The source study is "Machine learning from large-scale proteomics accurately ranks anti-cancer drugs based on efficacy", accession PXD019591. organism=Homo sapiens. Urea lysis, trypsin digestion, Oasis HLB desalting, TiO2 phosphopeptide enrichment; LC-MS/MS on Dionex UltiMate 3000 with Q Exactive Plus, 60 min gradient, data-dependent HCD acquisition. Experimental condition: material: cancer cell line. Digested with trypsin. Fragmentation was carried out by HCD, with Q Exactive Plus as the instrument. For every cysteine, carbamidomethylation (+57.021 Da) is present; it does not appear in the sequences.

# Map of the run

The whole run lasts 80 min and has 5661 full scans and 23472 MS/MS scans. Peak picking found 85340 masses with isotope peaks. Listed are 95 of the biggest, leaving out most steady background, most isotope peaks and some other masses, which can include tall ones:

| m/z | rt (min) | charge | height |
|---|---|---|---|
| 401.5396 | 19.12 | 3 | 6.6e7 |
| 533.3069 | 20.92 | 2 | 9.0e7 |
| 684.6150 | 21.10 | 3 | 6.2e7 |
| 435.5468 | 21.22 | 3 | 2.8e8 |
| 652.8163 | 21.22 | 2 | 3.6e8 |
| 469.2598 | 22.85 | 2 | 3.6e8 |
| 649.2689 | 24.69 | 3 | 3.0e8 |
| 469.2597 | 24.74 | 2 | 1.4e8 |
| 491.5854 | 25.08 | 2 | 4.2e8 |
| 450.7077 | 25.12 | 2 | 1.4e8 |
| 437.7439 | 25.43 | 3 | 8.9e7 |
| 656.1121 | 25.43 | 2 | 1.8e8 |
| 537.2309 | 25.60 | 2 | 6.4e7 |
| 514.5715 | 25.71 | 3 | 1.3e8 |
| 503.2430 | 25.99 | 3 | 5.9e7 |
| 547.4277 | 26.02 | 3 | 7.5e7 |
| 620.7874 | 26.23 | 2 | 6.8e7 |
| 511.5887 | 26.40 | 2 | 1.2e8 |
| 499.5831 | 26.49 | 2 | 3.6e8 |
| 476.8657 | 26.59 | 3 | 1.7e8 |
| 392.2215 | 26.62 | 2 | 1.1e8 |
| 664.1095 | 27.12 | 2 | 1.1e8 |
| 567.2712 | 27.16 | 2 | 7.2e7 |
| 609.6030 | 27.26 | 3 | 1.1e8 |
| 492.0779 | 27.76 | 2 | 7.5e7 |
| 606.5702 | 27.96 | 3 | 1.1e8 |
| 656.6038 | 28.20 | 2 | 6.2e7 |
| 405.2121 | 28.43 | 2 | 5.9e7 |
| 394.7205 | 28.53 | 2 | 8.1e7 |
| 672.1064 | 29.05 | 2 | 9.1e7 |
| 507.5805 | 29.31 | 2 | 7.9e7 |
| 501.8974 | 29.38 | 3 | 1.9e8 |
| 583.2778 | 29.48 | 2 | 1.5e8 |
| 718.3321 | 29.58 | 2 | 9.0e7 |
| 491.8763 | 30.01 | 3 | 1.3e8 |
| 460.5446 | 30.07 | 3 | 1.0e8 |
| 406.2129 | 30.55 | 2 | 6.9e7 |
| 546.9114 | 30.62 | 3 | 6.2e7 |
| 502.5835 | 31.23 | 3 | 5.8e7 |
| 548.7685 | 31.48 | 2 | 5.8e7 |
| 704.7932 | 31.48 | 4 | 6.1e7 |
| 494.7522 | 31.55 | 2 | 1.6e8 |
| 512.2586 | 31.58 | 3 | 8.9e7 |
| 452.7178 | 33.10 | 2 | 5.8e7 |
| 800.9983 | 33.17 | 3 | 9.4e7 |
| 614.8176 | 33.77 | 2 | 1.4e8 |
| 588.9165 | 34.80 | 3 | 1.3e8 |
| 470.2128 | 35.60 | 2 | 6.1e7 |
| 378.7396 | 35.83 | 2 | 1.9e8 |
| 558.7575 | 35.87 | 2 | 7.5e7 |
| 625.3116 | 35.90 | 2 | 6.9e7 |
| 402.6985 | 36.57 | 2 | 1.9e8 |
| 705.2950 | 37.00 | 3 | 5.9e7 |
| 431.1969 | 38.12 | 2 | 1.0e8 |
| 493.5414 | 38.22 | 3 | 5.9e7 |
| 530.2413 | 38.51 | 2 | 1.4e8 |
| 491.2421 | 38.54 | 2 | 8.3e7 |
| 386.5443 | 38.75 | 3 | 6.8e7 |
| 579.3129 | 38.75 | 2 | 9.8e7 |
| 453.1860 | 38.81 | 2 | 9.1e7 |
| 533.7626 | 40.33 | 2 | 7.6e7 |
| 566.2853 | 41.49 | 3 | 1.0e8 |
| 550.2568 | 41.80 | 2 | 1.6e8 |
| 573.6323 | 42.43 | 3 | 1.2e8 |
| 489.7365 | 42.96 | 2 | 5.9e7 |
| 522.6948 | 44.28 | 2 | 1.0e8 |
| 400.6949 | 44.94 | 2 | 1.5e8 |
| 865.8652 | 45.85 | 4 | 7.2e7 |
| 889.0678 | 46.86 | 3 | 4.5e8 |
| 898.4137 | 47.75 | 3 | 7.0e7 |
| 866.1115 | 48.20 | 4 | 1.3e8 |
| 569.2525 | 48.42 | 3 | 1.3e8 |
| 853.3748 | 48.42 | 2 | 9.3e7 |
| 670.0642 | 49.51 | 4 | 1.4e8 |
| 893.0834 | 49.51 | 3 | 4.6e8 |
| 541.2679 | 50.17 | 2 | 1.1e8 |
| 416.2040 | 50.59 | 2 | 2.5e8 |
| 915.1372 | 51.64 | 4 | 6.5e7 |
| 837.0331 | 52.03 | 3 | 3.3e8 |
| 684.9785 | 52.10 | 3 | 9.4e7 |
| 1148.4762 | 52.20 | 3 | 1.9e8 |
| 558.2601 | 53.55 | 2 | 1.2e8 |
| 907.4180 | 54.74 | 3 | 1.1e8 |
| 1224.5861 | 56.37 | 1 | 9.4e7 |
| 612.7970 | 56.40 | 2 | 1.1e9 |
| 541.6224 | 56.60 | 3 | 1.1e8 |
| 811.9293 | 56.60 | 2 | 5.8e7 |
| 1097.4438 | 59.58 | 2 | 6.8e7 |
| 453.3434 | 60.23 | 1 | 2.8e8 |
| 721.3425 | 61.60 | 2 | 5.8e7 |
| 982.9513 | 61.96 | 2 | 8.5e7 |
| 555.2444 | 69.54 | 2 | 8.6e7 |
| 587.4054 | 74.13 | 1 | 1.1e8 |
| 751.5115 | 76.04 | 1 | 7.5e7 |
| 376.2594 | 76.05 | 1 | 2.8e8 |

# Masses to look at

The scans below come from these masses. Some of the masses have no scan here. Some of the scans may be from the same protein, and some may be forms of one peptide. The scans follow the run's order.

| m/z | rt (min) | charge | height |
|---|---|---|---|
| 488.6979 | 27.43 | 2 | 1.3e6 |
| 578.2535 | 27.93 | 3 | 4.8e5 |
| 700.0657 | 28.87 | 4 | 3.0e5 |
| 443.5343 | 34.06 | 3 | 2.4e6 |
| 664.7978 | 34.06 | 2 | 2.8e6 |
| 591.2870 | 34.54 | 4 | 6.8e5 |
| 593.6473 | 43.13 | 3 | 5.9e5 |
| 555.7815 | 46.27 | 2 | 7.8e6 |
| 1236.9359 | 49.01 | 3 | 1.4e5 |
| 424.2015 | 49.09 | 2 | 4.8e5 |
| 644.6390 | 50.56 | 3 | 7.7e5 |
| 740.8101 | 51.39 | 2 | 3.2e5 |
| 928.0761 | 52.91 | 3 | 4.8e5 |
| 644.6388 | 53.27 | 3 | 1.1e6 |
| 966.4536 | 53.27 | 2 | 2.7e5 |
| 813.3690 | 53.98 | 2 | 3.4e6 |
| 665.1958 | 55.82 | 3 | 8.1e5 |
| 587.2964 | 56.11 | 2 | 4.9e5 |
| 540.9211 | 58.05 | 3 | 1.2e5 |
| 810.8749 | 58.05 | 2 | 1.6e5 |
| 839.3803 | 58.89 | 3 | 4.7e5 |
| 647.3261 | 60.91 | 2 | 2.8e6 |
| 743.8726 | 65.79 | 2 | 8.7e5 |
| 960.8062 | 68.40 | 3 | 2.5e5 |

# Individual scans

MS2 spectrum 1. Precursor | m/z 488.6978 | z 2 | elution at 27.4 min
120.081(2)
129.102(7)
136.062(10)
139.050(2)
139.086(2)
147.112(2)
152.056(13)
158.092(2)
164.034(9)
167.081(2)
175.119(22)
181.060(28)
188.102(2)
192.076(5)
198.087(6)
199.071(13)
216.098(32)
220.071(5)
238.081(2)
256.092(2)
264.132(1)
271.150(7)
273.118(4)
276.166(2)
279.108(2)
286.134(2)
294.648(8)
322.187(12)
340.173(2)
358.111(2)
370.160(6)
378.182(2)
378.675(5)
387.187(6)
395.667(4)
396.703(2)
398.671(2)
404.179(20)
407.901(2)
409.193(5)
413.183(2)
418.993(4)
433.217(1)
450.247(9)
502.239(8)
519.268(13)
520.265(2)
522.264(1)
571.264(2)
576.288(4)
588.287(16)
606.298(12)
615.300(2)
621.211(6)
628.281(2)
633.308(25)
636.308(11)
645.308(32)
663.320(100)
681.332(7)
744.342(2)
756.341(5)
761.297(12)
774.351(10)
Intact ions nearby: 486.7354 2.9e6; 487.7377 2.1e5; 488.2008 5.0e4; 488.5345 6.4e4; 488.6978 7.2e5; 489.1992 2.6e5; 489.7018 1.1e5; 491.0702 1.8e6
Fragment assignments:
Imm-F	120.081
y1-NH3+	158.092
y1+	175.119
a2+	188.102
b2-H2O+	198.087
b2-NH3+	199.071
b2+	216.098
b3-NH3+	256.092
b3+	273.118
y2+	322.187
y3-NH3+	433.217
y3+	450.247
y4-H3PO4+	519.268
y5-H3PO4+	606.298
y6-H3PO4+	663.320
y6+	761.297
Sequence: SQGSS(+79.97)QFR
P(correct): 0.90
Not ruled out: SQGS(+79.97)SQFR [0.05]
Protein: Serine/threonine-protein phosphatase 2A 56 kDa regulatory subunit alpha isoform (PPP2R5A, Q15172)

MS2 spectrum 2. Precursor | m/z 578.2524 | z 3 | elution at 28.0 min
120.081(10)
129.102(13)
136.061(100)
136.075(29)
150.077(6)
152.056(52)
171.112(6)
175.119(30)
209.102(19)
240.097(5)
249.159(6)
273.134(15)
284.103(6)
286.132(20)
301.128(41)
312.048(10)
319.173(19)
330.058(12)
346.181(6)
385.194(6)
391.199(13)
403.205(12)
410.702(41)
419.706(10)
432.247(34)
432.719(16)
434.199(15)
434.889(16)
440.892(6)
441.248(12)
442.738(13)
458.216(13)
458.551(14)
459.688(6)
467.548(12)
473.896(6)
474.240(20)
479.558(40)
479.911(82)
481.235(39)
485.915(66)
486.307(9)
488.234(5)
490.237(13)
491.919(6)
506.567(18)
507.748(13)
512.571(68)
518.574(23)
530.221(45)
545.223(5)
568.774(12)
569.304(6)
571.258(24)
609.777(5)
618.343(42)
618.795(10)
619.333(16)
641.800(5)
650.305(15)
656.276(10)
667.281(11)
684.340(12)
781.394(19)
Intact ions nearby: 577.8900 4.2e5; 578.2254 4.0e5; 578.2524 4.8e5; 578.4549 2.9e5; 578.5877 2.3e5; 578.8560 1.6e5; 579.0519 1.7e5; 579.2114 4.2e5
Fragment assignments:
Imm-Y	136.075
a2+	171.112
y1+	175.119
y5++	286.132
y3+	319.173
y7++	391.199
y8-H3PO4++	432.719
y4+	434.199
y11-H3PO4++	568.774
y5+	571.258
y12-H3PO4++	650.305
y6+	684.340
y7+	781.394
Sequence: TPHYGSQT(+79.97)PLHDGSR
P(correct): 0.98
Not ruled out: none
Protein: Transcription elongation factor SPT5 (SUPT5H, O00267)

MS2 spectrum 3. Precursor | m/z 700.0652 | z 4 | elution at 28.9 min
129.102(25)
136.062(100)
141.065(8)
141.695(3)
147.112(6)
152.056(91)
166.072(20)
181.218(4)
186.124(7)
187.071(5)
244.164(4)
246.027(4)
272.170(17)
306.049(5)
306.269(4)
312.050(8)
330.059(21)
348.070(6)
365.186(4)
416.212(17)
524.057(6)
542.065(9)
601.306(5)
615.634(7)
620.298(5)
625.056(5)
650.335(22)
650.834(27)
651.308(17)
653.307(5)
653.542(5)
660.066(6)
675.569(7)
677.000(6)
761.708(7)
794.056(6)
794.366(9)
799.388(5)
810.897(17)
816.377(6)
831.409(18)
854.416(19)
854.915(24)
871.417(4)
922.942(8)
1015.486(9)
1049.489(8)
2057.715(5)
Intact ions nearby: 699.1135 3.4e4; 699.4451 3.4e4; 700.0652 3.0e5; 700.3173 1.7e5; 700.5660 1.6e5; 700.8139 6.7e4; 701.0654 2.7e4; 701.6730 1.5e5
Fragment assignments:
y1-H2O+	129.102
y1+	147.112
b2+	187.071
y9++	416.212
y18+++	615.634
precursor-H3PO4++++	675.569
y20+++	677.000
y23+++	794.366
y16++	810.897
y9+	831.409
y17++	854.416
y17++ iso1	854.915
y18++	922.942
y21-H3PO4++	1049.489
Sequence: ADTEGKS(+79.97)PSHSSSNRPFTPPTSTGGSK
P(correct): 0.80
Not ruled out: ADTEGKSPS(+79.97)HSSSNRPFTPPTSTGGSK [0.10]
Protein: Mediator of RNA polymerase II transcription subunit 1 (MED1, Q15648)

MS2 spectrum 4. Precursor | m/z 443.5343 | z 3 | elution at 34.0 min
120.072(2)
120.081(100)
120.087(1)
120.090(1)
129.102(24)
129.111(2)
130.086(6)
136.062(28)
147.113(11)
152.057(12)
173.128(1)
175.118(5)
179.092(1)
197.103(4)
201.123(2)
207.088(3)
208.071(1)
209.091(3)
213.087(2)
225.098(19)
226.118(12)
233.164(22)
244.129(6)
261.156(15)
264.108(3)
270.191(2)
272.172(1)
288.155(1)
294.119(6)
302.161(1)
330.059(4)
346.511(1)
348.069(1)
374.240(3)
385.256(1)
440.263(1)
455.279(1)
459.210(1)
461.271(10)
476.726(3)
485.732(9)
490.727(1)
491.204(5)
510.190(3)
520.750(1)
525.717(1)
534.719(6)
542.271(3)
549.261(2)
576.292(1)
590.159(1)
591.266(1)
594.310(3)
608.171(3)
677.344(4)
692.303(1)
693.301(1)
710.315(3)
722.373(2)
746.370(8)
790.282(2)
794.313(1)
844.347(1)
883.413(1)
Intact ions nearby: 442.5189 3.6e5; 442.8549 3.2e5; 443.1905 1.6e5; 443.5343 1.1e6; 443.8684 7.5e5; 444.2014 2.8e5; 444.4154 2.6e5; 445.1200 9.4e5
Fragment assignments:
Imm-F	120.081
y1-H2O+	129.102
y1-NH3+	130.086
y1+	147.113
internal LS-CO	173.128
internal SH-CO	197.103
internal LS	201.123
internal SH-H2O	207.088
internal SH	225.098
a2+	233.164
y2-NH3+	244.129
b2+	261.156
y3+	374.240
y4+	461.271
b9-H3PO4++	485.732
y8++	491.204
b9-H2O++	525.717
b9++	534.719
y10-H3PO4++	542.271
y5+	576.292
y10++	591.266
y6+	677.344
y7-H3PO4+	746.370
y7+	844.347
y8-H3PO4+	883.413
Sequence: FLSHS(+79.97)TDSLNK
P(correct): 0.90
Not ruled out: FLSHST(+79.97)DSLNK [0.05]
Protein: A-kinase anchor protein 13 (AKAP13, Q12802)

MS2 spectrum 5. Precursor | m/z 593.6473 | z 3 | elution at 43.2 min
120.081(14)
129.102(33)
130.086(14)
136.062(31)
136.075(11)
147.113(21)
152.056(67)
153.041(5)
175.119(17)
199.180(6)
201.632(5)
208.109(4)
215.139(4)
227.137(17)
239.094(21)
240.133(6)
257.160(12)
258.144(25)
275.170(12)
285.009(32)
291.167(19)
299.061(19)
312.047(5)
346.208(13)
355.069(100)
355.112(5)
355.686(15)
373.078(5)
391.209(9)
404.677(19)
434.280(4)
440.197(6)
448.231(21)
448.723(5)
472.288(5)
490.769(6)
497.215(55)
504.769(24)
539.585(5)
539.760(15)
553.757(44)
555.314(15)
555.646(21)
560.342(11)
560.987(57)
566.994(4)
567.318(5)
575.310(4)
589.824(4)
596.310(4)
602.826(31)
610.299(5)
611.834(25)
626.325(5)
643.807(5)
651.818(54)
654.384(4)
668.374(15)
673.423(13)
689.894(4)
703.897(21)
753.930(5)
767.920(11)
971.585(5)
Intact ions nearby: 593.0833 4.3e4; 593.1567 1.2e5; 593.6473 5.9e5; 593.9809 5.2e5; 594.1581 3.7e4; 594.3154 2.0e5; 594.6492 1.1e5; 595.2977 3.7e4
Fragment assignments:
y1-H2O+	129.102
y1-NH3+	130.086
y1+	147.113
internal LT	215.139
b4-H3PO4++	227.137
y2-H2O+	257.160
y2-NH3+	258.144
y2+	275.170
b5-H3PO4++	291.167
y3+	346.208
b6-H3PO4++	355.686
b7-H3PO4++	391.209
b6++	404.677
b7++	440.197
b8-H3PO4++	448.231
b8++	497.215
b9-H3PO4++	504.769
b9++	553.757
y5+	560.342
precursor-H3PO4+++	560.987
b10++	610.299
b11-H3PO4++	611.834
b11-H2O++	651.818
b12-H3PO4++	668.374
y6+	673.423
b13-H3PO4++	703.897
b14-H3PO4++	767.920
y9+	971.585
Sequence: RRAS(+79.97)QEANLLTLAQK
P(correct): 0.99
Not ruled out: none
Protein: Mitotic deacetylase-associated SANT domain protein (MIDEAS, Q6PJG2)

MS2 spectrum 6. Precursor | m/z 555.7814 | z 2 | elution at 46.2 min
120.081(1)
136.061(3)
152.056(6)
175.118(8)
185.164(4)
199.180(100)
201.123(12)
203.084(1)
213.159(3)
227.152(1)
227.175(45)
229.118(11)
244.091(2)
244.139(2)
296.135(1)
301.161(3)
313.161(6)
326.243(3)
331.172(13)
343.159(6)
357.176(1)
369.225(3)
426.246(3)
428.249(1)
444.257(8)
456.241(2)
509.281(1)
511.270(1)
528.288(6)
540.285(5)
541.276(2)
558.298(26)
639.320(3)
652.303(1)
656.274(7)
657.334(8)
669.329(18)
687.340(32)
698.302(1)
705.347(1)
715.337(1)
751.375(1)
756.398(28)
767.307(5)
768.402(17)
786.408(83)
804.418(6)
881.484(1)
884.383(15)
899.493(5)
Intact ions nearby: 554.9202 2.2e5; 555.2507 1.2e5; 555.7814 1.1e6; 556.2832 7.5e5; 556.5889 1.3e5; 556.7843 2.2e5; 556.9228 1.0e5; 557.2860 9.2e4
Fragment assignments:
y1+	175.118
internal IV-CO	185.164
a2+	199.180
internal LS	201.123
internal IV	213.159
b2+	227.175
internal VE	229.118
internal EN	244.091
y2-H3PO4+	244.139
b3+	326.243
y3-H3PO4+	331.172
internal VEN	343.159
internal ENL	357.176
y4-H3PO4+	444.257
internal IVEN	456.241
y5-H3PO4+	558.298
y5+	656.274
y6-H3PO4+	687.340
y6-H2O+	767.307
y7-H3PO4+	786.408
y7+	884.383
y8-H3PO4+	899.493
Sequence: LIVENLSS(+79.97)R
P(correct): 0.85
Not ruled out: LIVENLS(+79.97)SR [0.15]
Protein: Serine/arginine-rich splicing factor 6 (SRSF6, Q13247) (or a close relative)

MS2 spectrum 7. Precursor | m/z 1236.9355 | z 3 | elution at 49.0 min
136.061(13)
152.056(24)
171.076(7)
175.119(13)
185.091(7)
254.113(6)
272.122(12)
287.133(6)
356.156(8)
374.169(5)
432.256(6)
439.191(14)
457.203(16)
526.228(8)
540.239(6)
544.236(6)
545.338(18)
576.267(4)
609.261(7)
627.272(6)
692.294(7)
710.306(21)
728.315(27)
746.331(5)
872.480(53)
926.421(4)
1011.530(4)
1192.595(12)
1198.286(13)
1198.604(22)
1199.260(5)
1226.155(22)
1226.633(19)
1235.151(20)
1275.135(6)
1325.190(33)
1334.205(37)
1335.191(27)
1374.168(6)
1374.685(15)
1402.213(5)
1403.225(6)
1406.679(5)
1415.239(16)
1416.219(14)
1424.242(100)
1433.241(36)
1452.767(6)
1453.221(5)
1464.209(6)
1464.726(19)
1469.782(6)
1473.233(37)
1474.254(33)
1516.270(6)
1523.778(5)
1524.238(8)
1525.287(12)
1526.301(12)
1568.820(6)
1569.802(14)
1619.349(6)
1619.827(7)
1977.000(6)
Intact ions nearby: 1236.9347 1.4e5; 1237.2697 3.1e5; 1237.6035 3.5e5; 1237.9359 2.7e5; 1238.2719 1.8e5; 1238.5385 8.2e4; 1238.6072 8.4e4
Fragment assignments:
y1+	175.119
internal PS	185.091
internal PSS-H2O	254.113
internal PSS	272.122
b5-H2O+	356.156
b5+	374.169
y4+	432.256
b6-H2O+	457.203
b7-H2O+	544.236
y5+	545.338
b9-H2O+	746.331
y8+	872.480
y24-H3PO4++	1226.155
y24++	1275.135
y26-H3PO4++	1325.190
y26++	1374.168
y28-H3PO4++	1424.242
y28-H2O++	1464.209
y28-NH3++	1464.726
y28++	1473.233
y29++	1523.778
y30-H3PO4++	1525.287
y31-H3PO4++	1568.820
y32-H3PO4++	1619.349
Sequence: GGASTTSTTPTPTPSSTSTSRPVPTAQLS(+79.97)PTEISAVR
P(correct): 0.20
Not ruled out: GGASTTSTTPTPT(+79.97)PSSTSTSRPVPTAQLSPTEISAVR [0.15]; GGASTTSTTPT(+79.97)PTPSSTSTSRPVPTAQLSPTEISAVR [0.10]; GGASTTSTTPTPTPSSTSTS(+79.97)RPVPTAQLSPTEISAVR [0.10]; other [0.45]
Protein: Nucleolar protein 4-like (NOL4L, Q96MY1), if the peptide is right

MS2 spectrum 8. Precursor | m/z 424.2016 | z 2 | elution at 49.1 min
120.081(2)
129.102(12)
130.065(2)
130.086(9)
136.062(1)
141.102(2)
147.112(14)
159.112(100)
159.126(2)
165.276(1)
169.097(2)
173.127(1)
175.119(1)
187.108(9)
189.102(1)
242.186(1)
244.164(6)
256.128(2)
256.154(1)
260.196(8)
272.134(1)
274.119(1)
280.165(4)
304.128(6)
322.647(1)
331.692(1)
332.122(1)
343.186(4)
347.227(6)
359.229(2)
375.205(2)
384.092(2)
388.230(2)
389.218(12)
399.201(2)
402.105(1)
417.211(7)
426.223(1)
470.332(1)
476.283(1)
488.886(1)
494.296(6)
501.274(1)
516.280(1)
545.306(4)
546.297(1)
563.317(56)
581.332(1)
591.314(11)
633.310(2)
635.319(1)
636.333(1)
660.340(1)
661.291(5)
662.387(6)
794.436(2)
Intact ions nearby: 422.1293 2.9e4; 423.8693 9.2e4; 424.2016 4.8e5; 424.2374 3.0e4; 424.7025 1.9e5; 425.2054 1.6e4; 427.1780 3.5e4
Fragment assignments:
Imm-F	120.081
y1-H2O+	129.102
y1-NH3+	130.086
y1+	147.112
a2+	159.112
b2-H2O+	169.097
b2+	187.108
y2-H2O+	242.186
b3-H3PO4+	256.128
y2+	260.196
y3+	347.227
internal S(+79.97)FS-H2O	384.092
internal S(+79.97)FS	402.105
y4-H2O+	476.283
y4+	494.296
y5-H3PO4+	563.317
y5+	661.291
y6-H3PO4+	662.387
Sequence: SVS(+79.97)FSLK
P(correct): 0.99
Not ruled out: none
Protein: Origin recognition complex subunit 2 (ORC2, Q13416)

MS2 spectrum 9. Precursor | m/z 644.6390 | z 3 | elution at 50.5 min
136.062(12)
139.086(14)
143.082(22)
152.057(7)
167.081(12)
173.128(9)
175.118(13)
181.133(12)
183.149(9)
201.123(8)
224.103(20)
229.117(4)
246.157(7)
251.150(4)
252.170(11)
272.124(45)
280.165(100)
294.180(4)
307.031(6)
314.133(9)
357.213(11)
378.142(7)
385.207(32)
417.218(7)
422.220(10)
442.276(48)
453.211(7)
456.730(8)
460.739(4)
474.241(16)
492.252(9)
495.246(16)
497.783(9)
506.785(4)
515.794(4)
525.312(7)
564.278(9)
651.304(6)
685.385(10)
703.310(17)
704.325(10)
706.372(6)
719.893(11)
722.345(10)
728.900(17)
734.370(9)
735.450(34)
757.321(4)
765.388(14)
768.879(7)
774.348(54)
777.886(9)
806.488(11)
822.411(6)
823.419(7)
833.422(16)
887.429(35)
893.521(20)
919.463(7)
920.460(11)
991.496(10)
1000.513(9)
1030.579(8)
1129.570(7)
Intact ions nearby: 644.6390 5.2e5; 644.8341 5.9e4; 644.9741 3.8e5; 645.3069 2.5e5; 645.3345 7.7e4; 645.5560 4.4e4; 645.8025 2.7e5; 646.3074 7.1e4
Fragment assignments:
b2-H3PO4+	167.081
internal IS-CO	173.128
y1+	175.118
internal IS	201.123
y2+	246.157
internal LH	251.150
b3-H3PO4+	280.165
internal SPE	314.133
b3+	378.142
y7++	417.218
b8-H3PO4++	422.220
y4+	442.276
y10-H3PO4++	515.794
y5-H3PO4+	525.312
internal PELHS	564.278
y13-H3PO4++	685.385
b7-H3PO4+	706.372
y14-H3PO4++	728.900
y13++	734.370
y7-H3PO4+	735.450
y14-H2O++	768.879
y14++	777.886
y8-H3PO4+	806.488
y7+	833.422
y8-NH3+	887.429
y9-H3PO4+	893.521
y9+	991.496
y10-H3PO4+	1030.579
Sequence: S(+79.97)PISPELHSAPLT(+79.97)PVAR
P(correct): 0.99
Not ruled out: none
Protein: KAT8 regulatory NSL complex subunit 1 (KANSL1, Q7Z3B3)

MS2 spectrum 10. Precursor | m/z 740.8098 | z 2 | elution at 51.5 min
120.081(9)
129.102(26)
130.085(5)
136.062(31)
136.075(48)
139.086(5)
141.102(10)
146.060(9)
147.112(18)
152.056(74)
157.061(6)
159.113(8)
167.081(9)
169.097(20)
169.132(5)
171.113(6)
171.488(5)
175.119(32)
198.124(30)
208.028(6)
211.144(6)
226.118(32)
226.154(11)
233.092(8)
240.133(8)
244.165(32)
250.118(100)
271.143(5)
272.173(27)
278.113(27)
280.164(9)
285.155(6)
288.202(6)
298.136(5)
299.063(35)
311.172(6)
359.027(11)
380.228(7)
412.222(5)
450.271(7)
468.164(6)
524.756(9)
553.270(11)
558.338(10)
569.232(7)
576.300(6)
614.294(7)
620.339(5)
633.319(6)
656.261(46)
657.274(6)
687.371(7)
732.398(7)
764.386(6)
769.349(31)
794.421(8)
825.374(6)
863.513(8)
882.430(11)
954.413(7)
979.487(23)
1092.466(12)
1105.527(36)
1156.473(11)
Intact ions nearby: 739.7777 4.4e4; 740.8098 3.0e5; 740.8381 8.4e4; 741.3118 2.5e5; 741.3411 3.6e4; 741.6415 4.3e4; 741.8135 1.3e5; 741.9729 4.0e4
Fragment assignments:
y1-H2O+	129.102
y1-NH3+	130.085
Imm-Y	136.075
y1+	147.112
internal PL	211.144
y2-H2O+	226.154
y2+	244.165
a2+	250.118
b2+	278.113
y10-H3PO4++	524.756
y11-H3PO4++	553.270
y5+	569.232
b6-H3PO4+	614.294
y6+	656.261
y7+	769.349
y8+	882.430
y9+	979.487
y11-H3PO4+	1105.527
Sequence: NYGS(+79.97)PLISGST(+79.97)PK
P(correct): 0.70
Not ruled out: NYGS(+79.97)PLISGS(+79.97)TPK [0.30]
Protein: Mediator of RNA polymerase II transcription subunit 1 (MED1, Q15648)

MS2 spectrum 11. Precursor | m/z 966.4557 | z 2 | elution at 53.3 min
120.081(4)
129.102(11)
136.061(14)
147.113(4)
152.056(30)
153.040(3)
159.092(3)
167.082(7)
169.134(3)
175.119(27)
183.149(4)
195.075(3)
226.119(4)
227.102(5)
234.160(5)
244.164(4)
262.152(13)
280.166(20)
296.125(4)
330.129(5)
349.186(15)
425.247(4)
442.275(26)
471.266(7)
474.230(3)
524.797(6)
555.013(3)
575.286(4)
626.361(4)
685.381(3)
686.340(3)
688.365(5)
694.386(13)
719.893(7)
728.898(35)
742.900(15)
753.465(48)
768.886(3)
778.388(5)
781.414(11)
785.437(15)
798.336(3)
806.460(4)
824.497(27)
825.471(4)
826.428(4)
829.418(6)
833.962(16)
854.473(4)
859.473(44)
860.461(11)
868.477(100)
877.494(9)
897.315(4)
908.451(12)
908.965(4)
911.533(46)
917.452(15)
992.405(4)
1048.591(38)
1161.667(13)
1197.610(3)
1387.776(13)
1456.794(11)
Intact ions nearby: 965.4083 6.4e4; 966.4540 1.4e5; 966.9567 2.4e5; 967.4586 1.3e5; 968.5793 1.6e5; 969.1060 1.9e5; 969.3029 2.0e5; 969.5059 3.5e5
Fragment assignments:
b2-H3PO4+	167.082
y1+	175.119
internal PE	227.102
b3-H3PO4+	280.166
y4-NH3+	425.247
y4+	442.275
y10++	524.797
y13-H2O++	685.381
y13++	694.386
y14-H3PO4++	728.898
y7+	753.465
y14-H2O++	768.886
y15-H3PO4++	785.437
y8+	824.497
y16-H3PO4++	833.962
y9+	911.533
precursor-H3PO4++	917.452
y10+	1048.591
y11+	1161.667
y13+	1387.776
y14-H3PO4+	1456.794
Sequence: S(+79.97)PIS(+79.97)PELHSAPLTPVAR
P(correct): 0.99
Not ruled out: none
Protein: KAT8 regulatory NSL complex subunit 1 (KANSL1, Q7Z3B3)

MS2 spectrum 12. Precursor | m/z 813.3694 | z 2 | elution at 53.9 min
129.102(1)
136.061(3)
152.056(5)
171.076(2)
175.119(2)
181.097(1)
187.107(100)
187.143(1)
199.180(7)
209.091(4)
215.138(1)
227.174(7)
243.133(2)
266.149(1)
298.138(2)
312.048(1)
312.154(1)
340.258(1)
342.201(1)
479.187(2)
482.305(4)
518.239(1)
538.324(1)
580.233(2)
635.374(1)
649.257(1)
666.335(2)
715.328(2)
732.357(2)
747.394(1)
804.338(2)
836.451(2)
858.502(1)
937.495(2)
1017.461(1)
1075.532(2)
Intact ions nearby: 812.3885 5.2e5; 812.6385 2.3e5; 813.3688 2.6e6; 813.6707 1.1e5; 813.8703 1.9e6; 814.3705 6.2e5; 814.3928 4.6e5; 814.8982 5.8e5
Fragment assignments:
y2+	187.107
a2+	199.180
internal IE-CO	215.138
b2+	227.174
internal IE	243.133
y3-H2O+	298.138
b3+	340.258
b5-H3PO4+	538.324
b6-H3PO4+	635.374
b8-H3PO4+	836.451
b9-H3PO4+	937.495
b9-H2O+	1017.461
Sequence: LIIES(+79.97)PSNTSSTEPA
P(correct): 0.90
Not ruled out: LIIESPS(+79.97)NTSSTEPA [0.10]
Protein: Coilin (COIL, P38432)

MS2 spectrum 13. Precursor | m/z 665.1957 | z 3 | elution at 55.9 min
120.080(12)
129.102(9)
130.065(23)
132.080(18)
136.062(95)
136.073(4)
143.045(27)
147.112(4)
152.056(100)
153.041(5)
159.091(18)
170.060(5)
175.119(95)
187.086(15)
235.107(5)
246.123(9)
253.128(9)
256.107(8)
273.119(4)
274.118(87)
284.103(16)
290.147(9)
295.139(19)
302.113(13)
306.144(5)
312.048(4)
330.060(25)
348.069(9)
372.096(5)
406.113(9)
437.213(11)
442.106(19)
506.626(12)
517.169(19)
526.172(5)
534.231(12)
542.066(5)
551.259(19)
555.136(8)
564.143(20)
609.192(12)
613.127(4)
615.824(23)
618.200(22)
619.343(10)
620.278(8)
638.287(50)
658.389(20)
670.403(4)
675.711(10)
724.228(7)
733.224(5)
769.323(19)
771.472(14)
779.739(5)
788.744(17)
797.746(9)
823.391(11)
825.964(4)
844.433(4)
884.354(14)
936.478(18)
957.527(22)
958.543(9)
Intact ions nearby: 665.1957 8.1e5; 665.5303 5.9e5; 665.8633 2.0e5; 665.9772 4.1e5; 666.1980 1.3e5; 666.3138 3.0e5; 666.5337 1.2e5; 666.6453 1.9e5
Fragment assignments: none
Sequence: not identified

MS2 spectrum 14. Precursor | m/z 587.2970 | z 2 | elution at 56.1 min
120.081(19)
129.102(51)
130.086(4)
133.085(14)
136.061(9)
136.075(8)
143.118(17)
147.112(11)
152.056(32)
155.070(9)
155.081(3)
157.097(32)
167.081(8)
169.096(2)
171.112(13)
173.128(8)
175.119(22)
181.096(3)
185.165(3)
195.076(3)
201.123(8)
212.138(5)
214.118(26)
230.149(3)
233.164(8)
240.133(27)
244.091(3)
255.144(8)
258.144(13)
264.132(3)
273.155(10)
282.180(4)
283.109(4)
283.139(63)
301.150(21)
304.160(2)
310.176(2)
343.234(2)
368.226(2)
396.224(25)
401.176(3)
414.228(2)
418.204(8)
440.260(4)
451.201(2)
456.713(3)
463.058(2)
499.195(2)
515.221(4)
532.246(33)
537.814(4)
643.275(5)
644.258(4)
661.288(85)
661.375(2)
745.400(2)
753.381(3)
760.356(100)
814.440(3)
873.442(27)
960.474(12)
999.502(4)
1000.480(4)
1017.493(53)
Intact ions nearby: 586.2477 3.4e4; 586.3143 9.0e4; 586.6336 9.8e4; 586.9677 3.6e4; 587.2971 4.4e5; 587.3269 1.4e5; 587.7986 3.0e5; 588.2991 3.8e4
Fragment assignments:
a1+	129.102
b1+	157.097
internal SL-CO	173.128
y1+	175.119
internal SL	201.123
b2+	214.118
internal GSL-H2O	240.133
internal EN	244.091
internal GSL	258.144
a3+	273.155
b3-H2O+	283.139
b3+	301.150
y2+	304.160
b4-H2O+	396.224
y3-NH3+	401.176
y3+	418.204
y4-NH3+	515.221
y4+	532.246
y5-H2O+	643.275
y5-NH3+	644.258
y5+	661.288
y6+	760.356
y7+	873.442
y8+	960.474
y9+	1017.493
Sequence: (+43.01)-LGSLVENNER
P(correct): 0.90
Not ruled out: none
Protein: Eukaryotic translation initiation factor 3 subunit C-like protein (EIF3CL, B5ME19) (or a close relative)

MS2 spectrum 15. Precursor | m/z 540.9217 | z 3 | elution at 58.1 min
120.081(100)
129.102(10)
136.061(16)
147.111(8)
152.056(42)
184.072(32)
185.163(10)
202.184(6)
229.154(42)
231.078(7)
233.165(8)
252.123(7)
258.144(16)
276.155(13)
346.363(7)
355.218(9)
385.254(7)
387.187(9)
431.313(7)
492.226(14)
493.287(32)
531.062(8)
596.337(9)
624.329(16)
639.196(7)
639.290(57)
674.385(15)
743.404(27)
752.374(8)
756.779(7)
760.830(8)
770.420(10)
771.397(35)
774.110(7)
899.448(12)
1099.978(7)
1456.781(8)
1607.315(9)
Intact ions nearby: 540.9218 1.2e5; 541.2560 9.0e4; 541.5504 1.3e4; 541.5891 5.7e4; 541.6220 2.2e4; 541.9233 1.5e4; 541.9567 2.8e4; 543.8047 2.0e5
Fragment assignments:
Imm-F	120.081
y1-H2O+	129.102
y1+	147.111
y2-H2O+	258.144
y2+	276.155
y3-H2O+	387.187
y4+	492.226
b5-H3PO4+	493.287
b6-H3PO4+	624.329
y5+	639.290
y6+	752.374
b7-H3PO4+	771.397
y7+	899.448
Sequence: RPVS(+79.97)AMFIFSEEK
P(correct): 0.99
Not ruled out: none
Protein: Nucleolar transcription factor 1 (UBTF, P17480)

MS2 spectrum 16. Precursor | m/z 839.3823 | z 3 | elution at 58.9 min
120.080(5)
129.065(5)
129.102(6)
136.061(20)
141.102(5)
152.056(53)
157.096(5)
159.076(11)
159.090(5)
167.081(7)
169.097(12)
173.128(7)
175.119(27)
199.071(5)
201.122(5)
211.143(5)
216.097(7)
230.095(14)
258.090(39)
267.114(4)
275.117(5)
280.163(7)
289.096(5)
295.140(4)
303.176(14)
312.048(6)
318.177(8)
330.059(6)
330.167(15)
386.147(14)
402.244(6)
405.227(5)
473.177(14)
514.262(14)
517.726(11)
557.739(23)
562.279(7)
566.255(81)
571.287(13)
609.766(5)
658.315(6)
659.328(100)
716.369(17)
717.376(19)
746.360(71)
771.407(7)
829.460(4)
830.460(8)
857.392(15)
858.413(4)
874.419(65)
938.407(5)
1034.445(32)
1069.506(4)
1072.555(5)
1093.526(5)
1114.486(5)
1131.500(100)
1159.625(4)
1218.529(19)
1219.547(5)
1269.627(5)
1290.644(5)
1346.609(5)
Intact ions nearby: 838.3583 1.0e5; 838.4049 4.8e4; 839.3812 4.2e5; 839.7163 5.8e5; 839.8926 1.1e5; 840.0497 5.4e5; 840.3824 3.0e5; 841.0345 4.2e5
Fragment assignments:
internal GA	129.065
internal PA-CO	141.102
internal TG	159.076
internal PA	169.097
internal SL-CO	173.128
y1+	175.119
internal SL	201.122
internal QS	216.097
internal PC-CO	230.095
internal PC	258.090
b3-H3PO4+	280.163
internal CQ	289.096
y2+	303.176
y5++	330.167
internal PCQ	386.147
y3+	402.244
internal SPCQ	473.177
b5-H3PO4+	514.262
y8++	517.726
y9-NH3++	557.739
y4+	562.279
y9++	566.255
y10++	609.766
y5+	659.328
y6+	746.360
b8-H3PO4+	771.407
y7-NH3+	857.392
y7+	874.419
b9-H2O+	938.407
y8+	1034.445
b10+	1069.506
b11-H3PO4+	1072.555
y9-NH3+	1114.486
y9+	1131.500
y10+	1218.529
y12+	1346.609
Sequence: LS(+79.97)PAYSLGSLTGASPCQSPCVQR
P(correct): 0.55
Not ruled out: LSPAYS(+79.97)LGSLTGASPCQSPCVQR [0.35]; LSPAYSLGS(+79.97)LTGASPCQSPCVQR [0.05]
Protein: Pleckstrin homology-like domain family B member 1 (PHLDB1, Q86UU1)

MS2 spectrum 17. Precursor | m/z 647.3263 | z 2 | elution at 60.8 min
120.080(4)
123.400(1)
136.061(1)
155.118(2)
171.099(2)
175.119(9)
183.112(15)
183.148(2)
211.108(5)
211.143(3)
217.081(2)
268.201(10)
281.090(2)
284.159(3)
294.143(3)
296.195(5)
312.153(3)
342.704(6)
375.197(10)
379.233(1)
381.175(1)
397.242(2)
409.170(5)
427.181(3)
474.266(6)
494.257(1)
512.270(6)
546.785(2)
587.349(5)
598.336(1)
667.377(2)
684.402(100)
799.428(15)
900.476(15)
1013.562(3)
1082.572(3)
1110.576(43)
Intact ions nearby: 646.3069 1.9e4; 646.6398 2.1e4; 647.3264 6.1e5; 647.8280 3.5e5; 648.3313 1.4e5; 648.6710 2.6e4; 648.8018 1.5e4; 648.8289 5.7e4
Fragment assignments:
y1+	175.119
b2-H3PO4+	183.112
internal PL-CO	183.148
internal PL	211.143
internal TD	217.081
b2+	281.090
b3-H3PO4+	296.195
y6++	342.704
y3+	375.197
b4-H3PO4+	397.242
y4+	474.266
b5-H3PO4+	512.270
y5+	587.349
precursor-H3PO4++	598.336
y6-NH3+	667.377
y6+	684.402
y7+	799.428
y8+	900.476
y9+	1013.562
y10-H3PO4+	1082.572
Sequence: LS(+79.97)LTDPLVAER
P(correct): 0.99
Not ruled out: none
Protein: Platelet glycoprotein Ib beta chain (GP1BB, P13224)

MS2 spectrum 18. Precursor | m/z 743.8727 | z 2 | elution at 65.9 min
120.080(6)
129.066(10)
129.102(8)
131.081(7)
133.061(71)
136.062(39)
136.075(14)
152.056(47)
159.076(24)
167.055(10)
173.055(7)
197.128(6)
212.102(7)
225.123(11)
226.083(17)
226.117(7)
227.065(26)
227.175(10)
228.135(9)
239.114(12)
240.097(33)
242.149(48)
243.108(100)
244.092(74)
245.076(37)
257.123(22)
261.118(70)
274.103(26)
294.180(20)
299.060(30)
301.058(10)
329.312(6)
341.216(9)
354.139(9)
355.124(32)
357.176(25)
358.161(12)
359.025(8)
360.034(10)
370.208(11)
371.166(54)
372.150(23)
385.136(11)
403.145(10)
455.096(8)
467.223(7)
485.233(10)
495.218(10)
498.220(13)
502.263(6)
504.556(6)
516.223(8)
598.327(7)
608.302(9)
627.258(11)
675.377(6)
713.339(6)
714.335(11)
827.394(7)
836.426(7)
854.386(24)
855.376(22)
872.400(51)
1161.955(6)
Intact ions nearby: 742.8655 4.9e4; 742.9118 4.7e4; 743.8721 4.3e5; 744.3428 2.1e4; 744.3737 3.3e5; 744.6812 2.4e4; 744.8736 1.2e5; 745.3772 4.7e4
Fragment assignments:
a2+	131.081
y1+	133.061
b2+	159.076
y2-H2O+	243.108
y2-NH3+	244.092
y2+	261.118
b3+	274.103
internal NLI	341.216
internal LEN	357.176
internal DEL	358.161
internal LQQ	370.208
y3-H2O+	371.166
y3-NH3+	372.150
b4-H2O+	385.136
b4+	403.145
y4-NH3+	485.233
b5-H2O+	498.220
y4+	502.263
b5+	516.223
b6-H2O+	627.258
b8-H2O+	854.386
b8-NH3+	855.376
b8+	872.400
Sequence: SADELENLILQQN
P(correct): 0.99
Not ruled out: none
Protein: Nucleolar protein 4-like (NOL4L, Q96MY1) (or a close relative)

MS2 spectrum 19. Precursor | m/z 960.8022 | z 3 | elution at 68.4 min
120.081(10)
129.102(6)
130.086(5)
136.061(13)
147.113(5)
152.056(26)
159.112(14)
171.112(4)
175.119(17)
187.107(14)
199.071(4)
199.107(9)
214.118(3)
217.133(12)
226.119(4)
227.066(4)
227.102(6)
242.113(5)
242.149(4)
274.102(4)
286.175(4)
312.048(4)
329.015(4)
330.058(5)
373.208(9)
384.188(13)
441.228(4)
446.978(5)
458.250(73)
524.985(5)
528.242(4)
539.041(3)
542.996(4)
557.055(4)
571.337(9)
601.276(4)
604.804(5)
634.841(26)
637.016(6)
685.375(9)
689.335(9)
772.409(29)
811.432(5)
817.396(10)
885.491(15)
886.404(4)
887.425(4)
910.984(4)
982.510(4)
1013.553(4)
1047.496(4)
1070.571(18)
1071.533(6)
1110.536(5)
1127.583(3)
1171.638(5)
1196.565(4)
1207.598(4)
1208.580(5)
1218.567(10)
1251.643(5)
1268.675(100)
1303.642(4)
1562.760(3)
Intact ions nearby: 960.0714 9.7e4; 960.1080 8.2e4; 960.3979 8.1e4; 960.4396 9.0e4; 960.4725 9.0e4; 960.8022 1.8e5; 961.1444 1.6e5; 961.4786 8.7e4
Fragment assignments:
a2+	159.112
internal PT-CO	171.112
y1+	175.119
b2+	187.107
internal PT	199.107
internal VN	214.118
internal QL	242.149
internal GDT	274.102
b3+	286.175
internal PTGQ	384.188
y3-NH3+	441.228
y3+	458.250
y4+	571.337
y11++	634.841
y5+	685.375
y6+	772.409
y7+	885.491
y8+	1013.553
y9+	1070.571
y11-NH3+	1251.643
y11+	1268.675
Sequence: SVVNS(+79.97)ITGSSNVGDTLPTGQLSNIPWR as its M+1 isotope
P(correct): 0.60
Not ruled out: SVVNSIT(+79.97)GSSNVGDTLPTGQLSNIPWR as its M+1 isotope [0.15]; SVVNSITGSS(+79.97)NVGDTLPTGQLSNIPWR as its M+1 isotope [0.10]; SVVNSITGS(+79.97)SNVGDTLPTGQLSNIPWR as its M+1 isotope [0.10]
Protein: AP-3 complex subunit mu-1 (AP3M1, Q9Y2T2)

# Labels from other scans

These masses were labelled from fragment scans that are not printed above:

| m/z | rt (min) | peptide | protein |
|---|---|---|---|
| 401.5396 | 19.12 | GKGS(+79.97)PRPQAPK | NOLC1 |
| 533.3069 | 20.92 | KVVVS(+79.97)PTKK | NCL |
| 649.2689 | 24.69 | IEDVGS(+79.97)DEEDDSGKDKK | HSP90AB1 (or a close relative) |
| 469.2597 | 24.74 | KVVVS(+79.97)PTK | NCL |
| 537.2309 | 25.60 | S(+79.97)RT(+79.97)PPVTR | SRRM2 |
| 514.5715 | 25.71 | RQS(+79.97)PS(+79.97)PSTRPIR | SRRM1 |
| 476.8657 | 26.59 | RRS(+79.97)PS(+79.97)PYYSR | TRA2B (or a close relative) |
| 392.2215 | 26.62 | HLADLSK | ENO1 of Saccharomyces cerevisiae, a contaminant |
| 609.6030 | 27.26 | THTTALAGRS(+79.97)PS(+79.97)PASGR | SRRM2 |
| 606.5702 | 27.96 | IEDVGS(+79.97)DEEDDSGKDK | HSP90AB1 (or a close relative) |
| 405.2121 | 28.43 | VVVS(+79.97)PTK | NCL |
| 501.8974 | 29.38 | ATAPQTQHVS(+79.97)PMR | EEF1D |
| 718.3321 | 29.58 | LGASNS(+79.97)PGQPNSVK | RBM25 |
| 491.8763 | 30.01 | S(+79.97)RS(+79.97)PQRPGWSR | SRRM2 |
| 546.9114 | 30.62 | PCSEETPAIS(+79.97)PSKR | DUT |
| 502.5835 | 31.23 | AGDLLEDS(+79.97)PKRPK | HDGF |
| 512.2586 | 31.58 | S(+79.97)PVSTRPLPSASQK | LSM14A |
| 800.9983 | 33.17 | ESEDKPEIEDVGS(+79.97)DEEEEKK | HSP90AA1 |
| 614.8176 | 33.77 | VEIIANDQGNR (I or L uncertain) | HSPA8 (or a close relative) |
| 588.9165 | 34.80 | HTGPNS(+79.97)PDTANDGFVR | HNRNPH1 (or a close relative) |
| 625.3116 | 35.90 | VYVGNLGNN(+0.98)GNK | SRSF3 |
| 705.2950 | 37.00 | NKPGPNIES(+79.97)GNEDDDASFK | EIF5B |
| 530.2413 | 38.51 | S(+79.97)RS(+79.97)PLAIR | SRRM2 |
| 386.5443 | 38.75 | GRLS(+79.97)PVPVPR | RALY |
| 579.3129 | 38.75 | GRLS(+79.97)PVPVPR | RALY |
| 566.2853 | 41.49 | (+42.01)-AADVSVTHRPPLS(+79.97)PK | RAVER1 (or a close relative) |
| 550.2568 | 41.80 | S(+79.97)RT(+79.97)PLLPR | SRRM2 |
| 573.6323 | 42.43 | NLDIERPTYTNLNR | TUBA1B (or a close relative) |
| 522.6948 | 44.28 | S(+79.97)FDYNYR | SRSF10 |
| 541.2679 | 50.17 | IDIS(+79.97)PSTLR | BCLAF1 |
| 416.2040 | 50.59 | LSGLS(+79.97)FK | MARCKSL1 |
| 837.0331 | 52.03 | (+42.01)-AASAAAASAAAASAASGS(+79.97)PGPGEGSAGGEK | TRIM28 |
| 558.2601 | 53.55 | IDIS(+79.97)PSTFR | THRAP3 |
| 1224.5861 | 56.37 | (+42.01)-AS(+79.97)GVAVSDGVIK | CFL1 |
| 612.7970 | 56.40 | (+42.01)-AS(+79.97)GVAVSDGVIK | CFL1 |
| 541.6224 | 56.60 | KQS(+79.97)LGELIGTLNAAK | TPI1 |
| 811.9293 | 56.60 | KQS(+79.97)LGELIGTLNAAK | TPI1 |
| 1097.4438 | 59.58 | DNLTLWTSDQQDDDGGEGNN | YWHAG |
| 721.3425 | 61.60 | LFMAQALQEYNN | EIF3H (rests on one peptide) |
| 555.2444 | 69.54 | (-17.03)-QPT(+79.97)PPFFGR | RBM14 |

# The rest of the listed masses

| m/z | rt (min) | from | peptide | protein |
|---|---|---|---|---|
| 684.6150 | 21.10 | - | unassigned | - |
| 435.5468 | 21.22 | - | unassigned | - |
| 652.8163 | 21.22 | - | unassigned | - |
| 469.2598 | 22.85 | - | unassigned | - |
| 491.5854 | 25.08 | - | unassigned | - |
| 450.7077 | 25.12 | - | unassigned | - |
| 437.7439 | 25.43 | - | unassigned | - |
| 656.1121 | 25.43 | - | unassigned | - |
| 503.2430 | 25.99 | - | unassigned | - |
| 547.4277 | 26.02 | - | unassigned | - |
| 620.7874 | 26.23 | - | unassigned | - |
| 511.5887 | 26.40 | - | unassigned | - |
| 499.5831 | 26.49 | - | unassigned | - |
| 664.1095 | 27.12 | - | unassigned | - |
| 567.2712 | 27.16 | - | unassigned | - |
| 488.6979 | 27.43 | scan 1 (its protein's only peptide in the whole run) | SQGSS(+79.97)QFR (site uncertain) | PPP2R5A (rests on one peptide) |
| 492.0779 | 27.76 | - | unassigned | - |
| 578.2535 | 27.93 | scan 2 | TPHYGSQT(+79.97)PLHDGSR | SUPT5H |
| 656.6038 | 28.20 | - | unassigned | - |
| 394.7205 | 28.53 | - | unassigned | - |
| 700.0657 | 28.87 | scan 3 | ADTEGKS(+79.97)PSHSSSNRPFTPPTSTGGSK (site uncertain) | MED1 |
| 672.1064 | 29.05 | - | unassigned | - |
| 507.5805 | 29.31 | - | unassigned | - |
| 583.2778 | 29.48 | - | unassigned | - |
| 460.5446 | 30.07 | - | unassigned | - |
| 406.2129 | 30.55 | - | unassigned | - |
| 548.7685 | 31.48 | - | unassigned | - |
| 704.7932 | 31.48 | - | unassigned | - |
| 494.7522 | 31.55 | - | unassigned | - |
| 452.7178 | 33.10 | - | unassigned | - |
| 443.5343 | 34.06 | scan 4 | FLSHS(+79.97)TDSLNK (site uncertain) | AKAP13 |
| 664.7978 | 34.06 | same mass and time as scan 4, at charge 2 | FLSHS(+79.97)TDSLNK (site uncertain) | AKAP13 |
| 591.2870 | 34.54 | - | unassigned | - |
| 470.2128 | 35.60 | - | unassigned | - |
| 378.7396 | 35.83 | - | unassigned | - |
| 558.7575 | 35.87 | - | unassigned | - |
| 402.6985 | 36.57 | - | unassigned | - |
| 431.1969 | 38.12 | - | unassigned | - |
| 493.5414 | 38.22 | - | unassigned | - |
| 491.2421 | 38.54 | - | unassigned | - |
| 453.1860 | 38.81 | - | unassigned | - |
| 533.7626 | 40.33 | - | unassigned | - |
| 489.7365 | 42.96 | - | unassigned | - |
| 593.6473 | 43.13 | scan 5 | RRAS(+79.97)QEANLLTLAQK | MIDEAS |
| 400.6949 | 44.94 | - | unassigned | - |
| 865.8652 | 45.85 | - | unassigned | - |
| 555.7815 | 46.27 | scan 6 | LIVENLSS(+79.97)R (site uncertain) | SRSF6 (or a close relative) |
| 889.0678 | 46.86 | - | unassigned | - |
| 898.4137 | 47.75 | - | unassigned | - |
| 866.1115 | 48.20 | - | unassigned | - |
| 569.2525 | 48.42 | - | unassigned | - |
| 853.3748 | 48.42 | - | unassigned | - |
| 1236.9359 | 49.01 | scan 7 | GGASTTSTTPTPTPSSTSTSRPVPTAQLS(+79.97)PTEISAVR (only a guess) | NOL4L, if the peptide is right |
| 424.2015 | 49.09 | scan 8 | SVS(+79.97)FSLK | ORC2 |
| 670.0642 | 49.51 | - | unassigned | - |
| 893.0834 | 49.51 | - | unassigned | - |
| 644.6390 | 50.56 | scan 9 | S(+79.97)PISPELHSAPLT(+79.97)PVAR | KANSL1 |
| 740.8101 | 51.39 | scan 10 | NYGS(+79.97)PLISGST(+79.97)PK (site uncertain) | MED1 |
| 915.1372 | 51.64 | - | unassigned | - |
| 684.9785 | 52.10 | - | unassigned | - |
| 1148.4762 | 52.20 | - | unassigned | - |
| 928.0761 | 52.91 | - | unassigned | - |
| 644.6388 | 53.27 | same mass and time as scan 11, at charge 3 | S(+79.97)PIS(+79.97)PELHSAPLTPVAR | KANSL1 |
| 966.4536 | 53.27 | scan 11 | S(+79.97)PIS(+79.97)PELHSAPLTPVAR | KANSL1 |
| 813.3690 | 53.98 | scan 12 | LIIES(+79.97)PSNTSSTEPA (site uncertain) | COIL |
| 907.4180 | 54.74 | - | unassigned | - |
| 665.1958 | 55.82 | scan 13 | unassigned | - |
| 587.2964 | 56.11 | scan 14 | (+43.01)-LGSLVENNER | EIF3CL (or a close relative) |
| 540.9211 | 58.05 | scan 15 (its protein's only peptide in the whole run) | RPVS(+79.97)AMFIFSEEK | UBTF (rests on one peptide) |
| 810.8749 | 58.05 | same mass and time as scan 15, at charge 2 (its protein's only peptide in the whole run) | RPVS(+79.97)AMFIFSEEK | UBTF (rests on one peptide) |
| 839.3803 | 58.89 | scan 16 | LS(+79.97)PAYSLGSLTGASPCQSPCVQR (site uncertain) | PHLDB1 |
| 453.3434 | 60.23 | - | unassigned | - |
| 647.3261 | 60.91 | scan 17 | LS(+79.97)LTDPLVAER | GP1BB |
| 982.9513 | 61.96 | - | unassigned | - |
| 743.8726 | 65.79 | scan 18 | SADELENLILQQN | NOL4L (or a close relative) |
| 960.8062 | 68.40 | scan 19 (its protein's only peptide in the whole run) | SVVNS(+79.97)ITGSSNVGDTLPTGQLSNIPWR as its M+1 isotope (site uncertain) | AP3M1 (rests on one peptide) |
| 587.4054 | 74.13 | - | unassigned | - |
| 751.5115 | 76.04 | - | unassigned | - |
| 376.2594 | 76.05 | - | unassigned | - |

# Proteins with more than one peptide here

- Scans 3 and 10: 2 peptides of Mediator of RNA polymerase II transcription subunit 1 (MED1, Q15648). These scans cover residues 1015-1041 and 1430-1442 of its 1581 residues.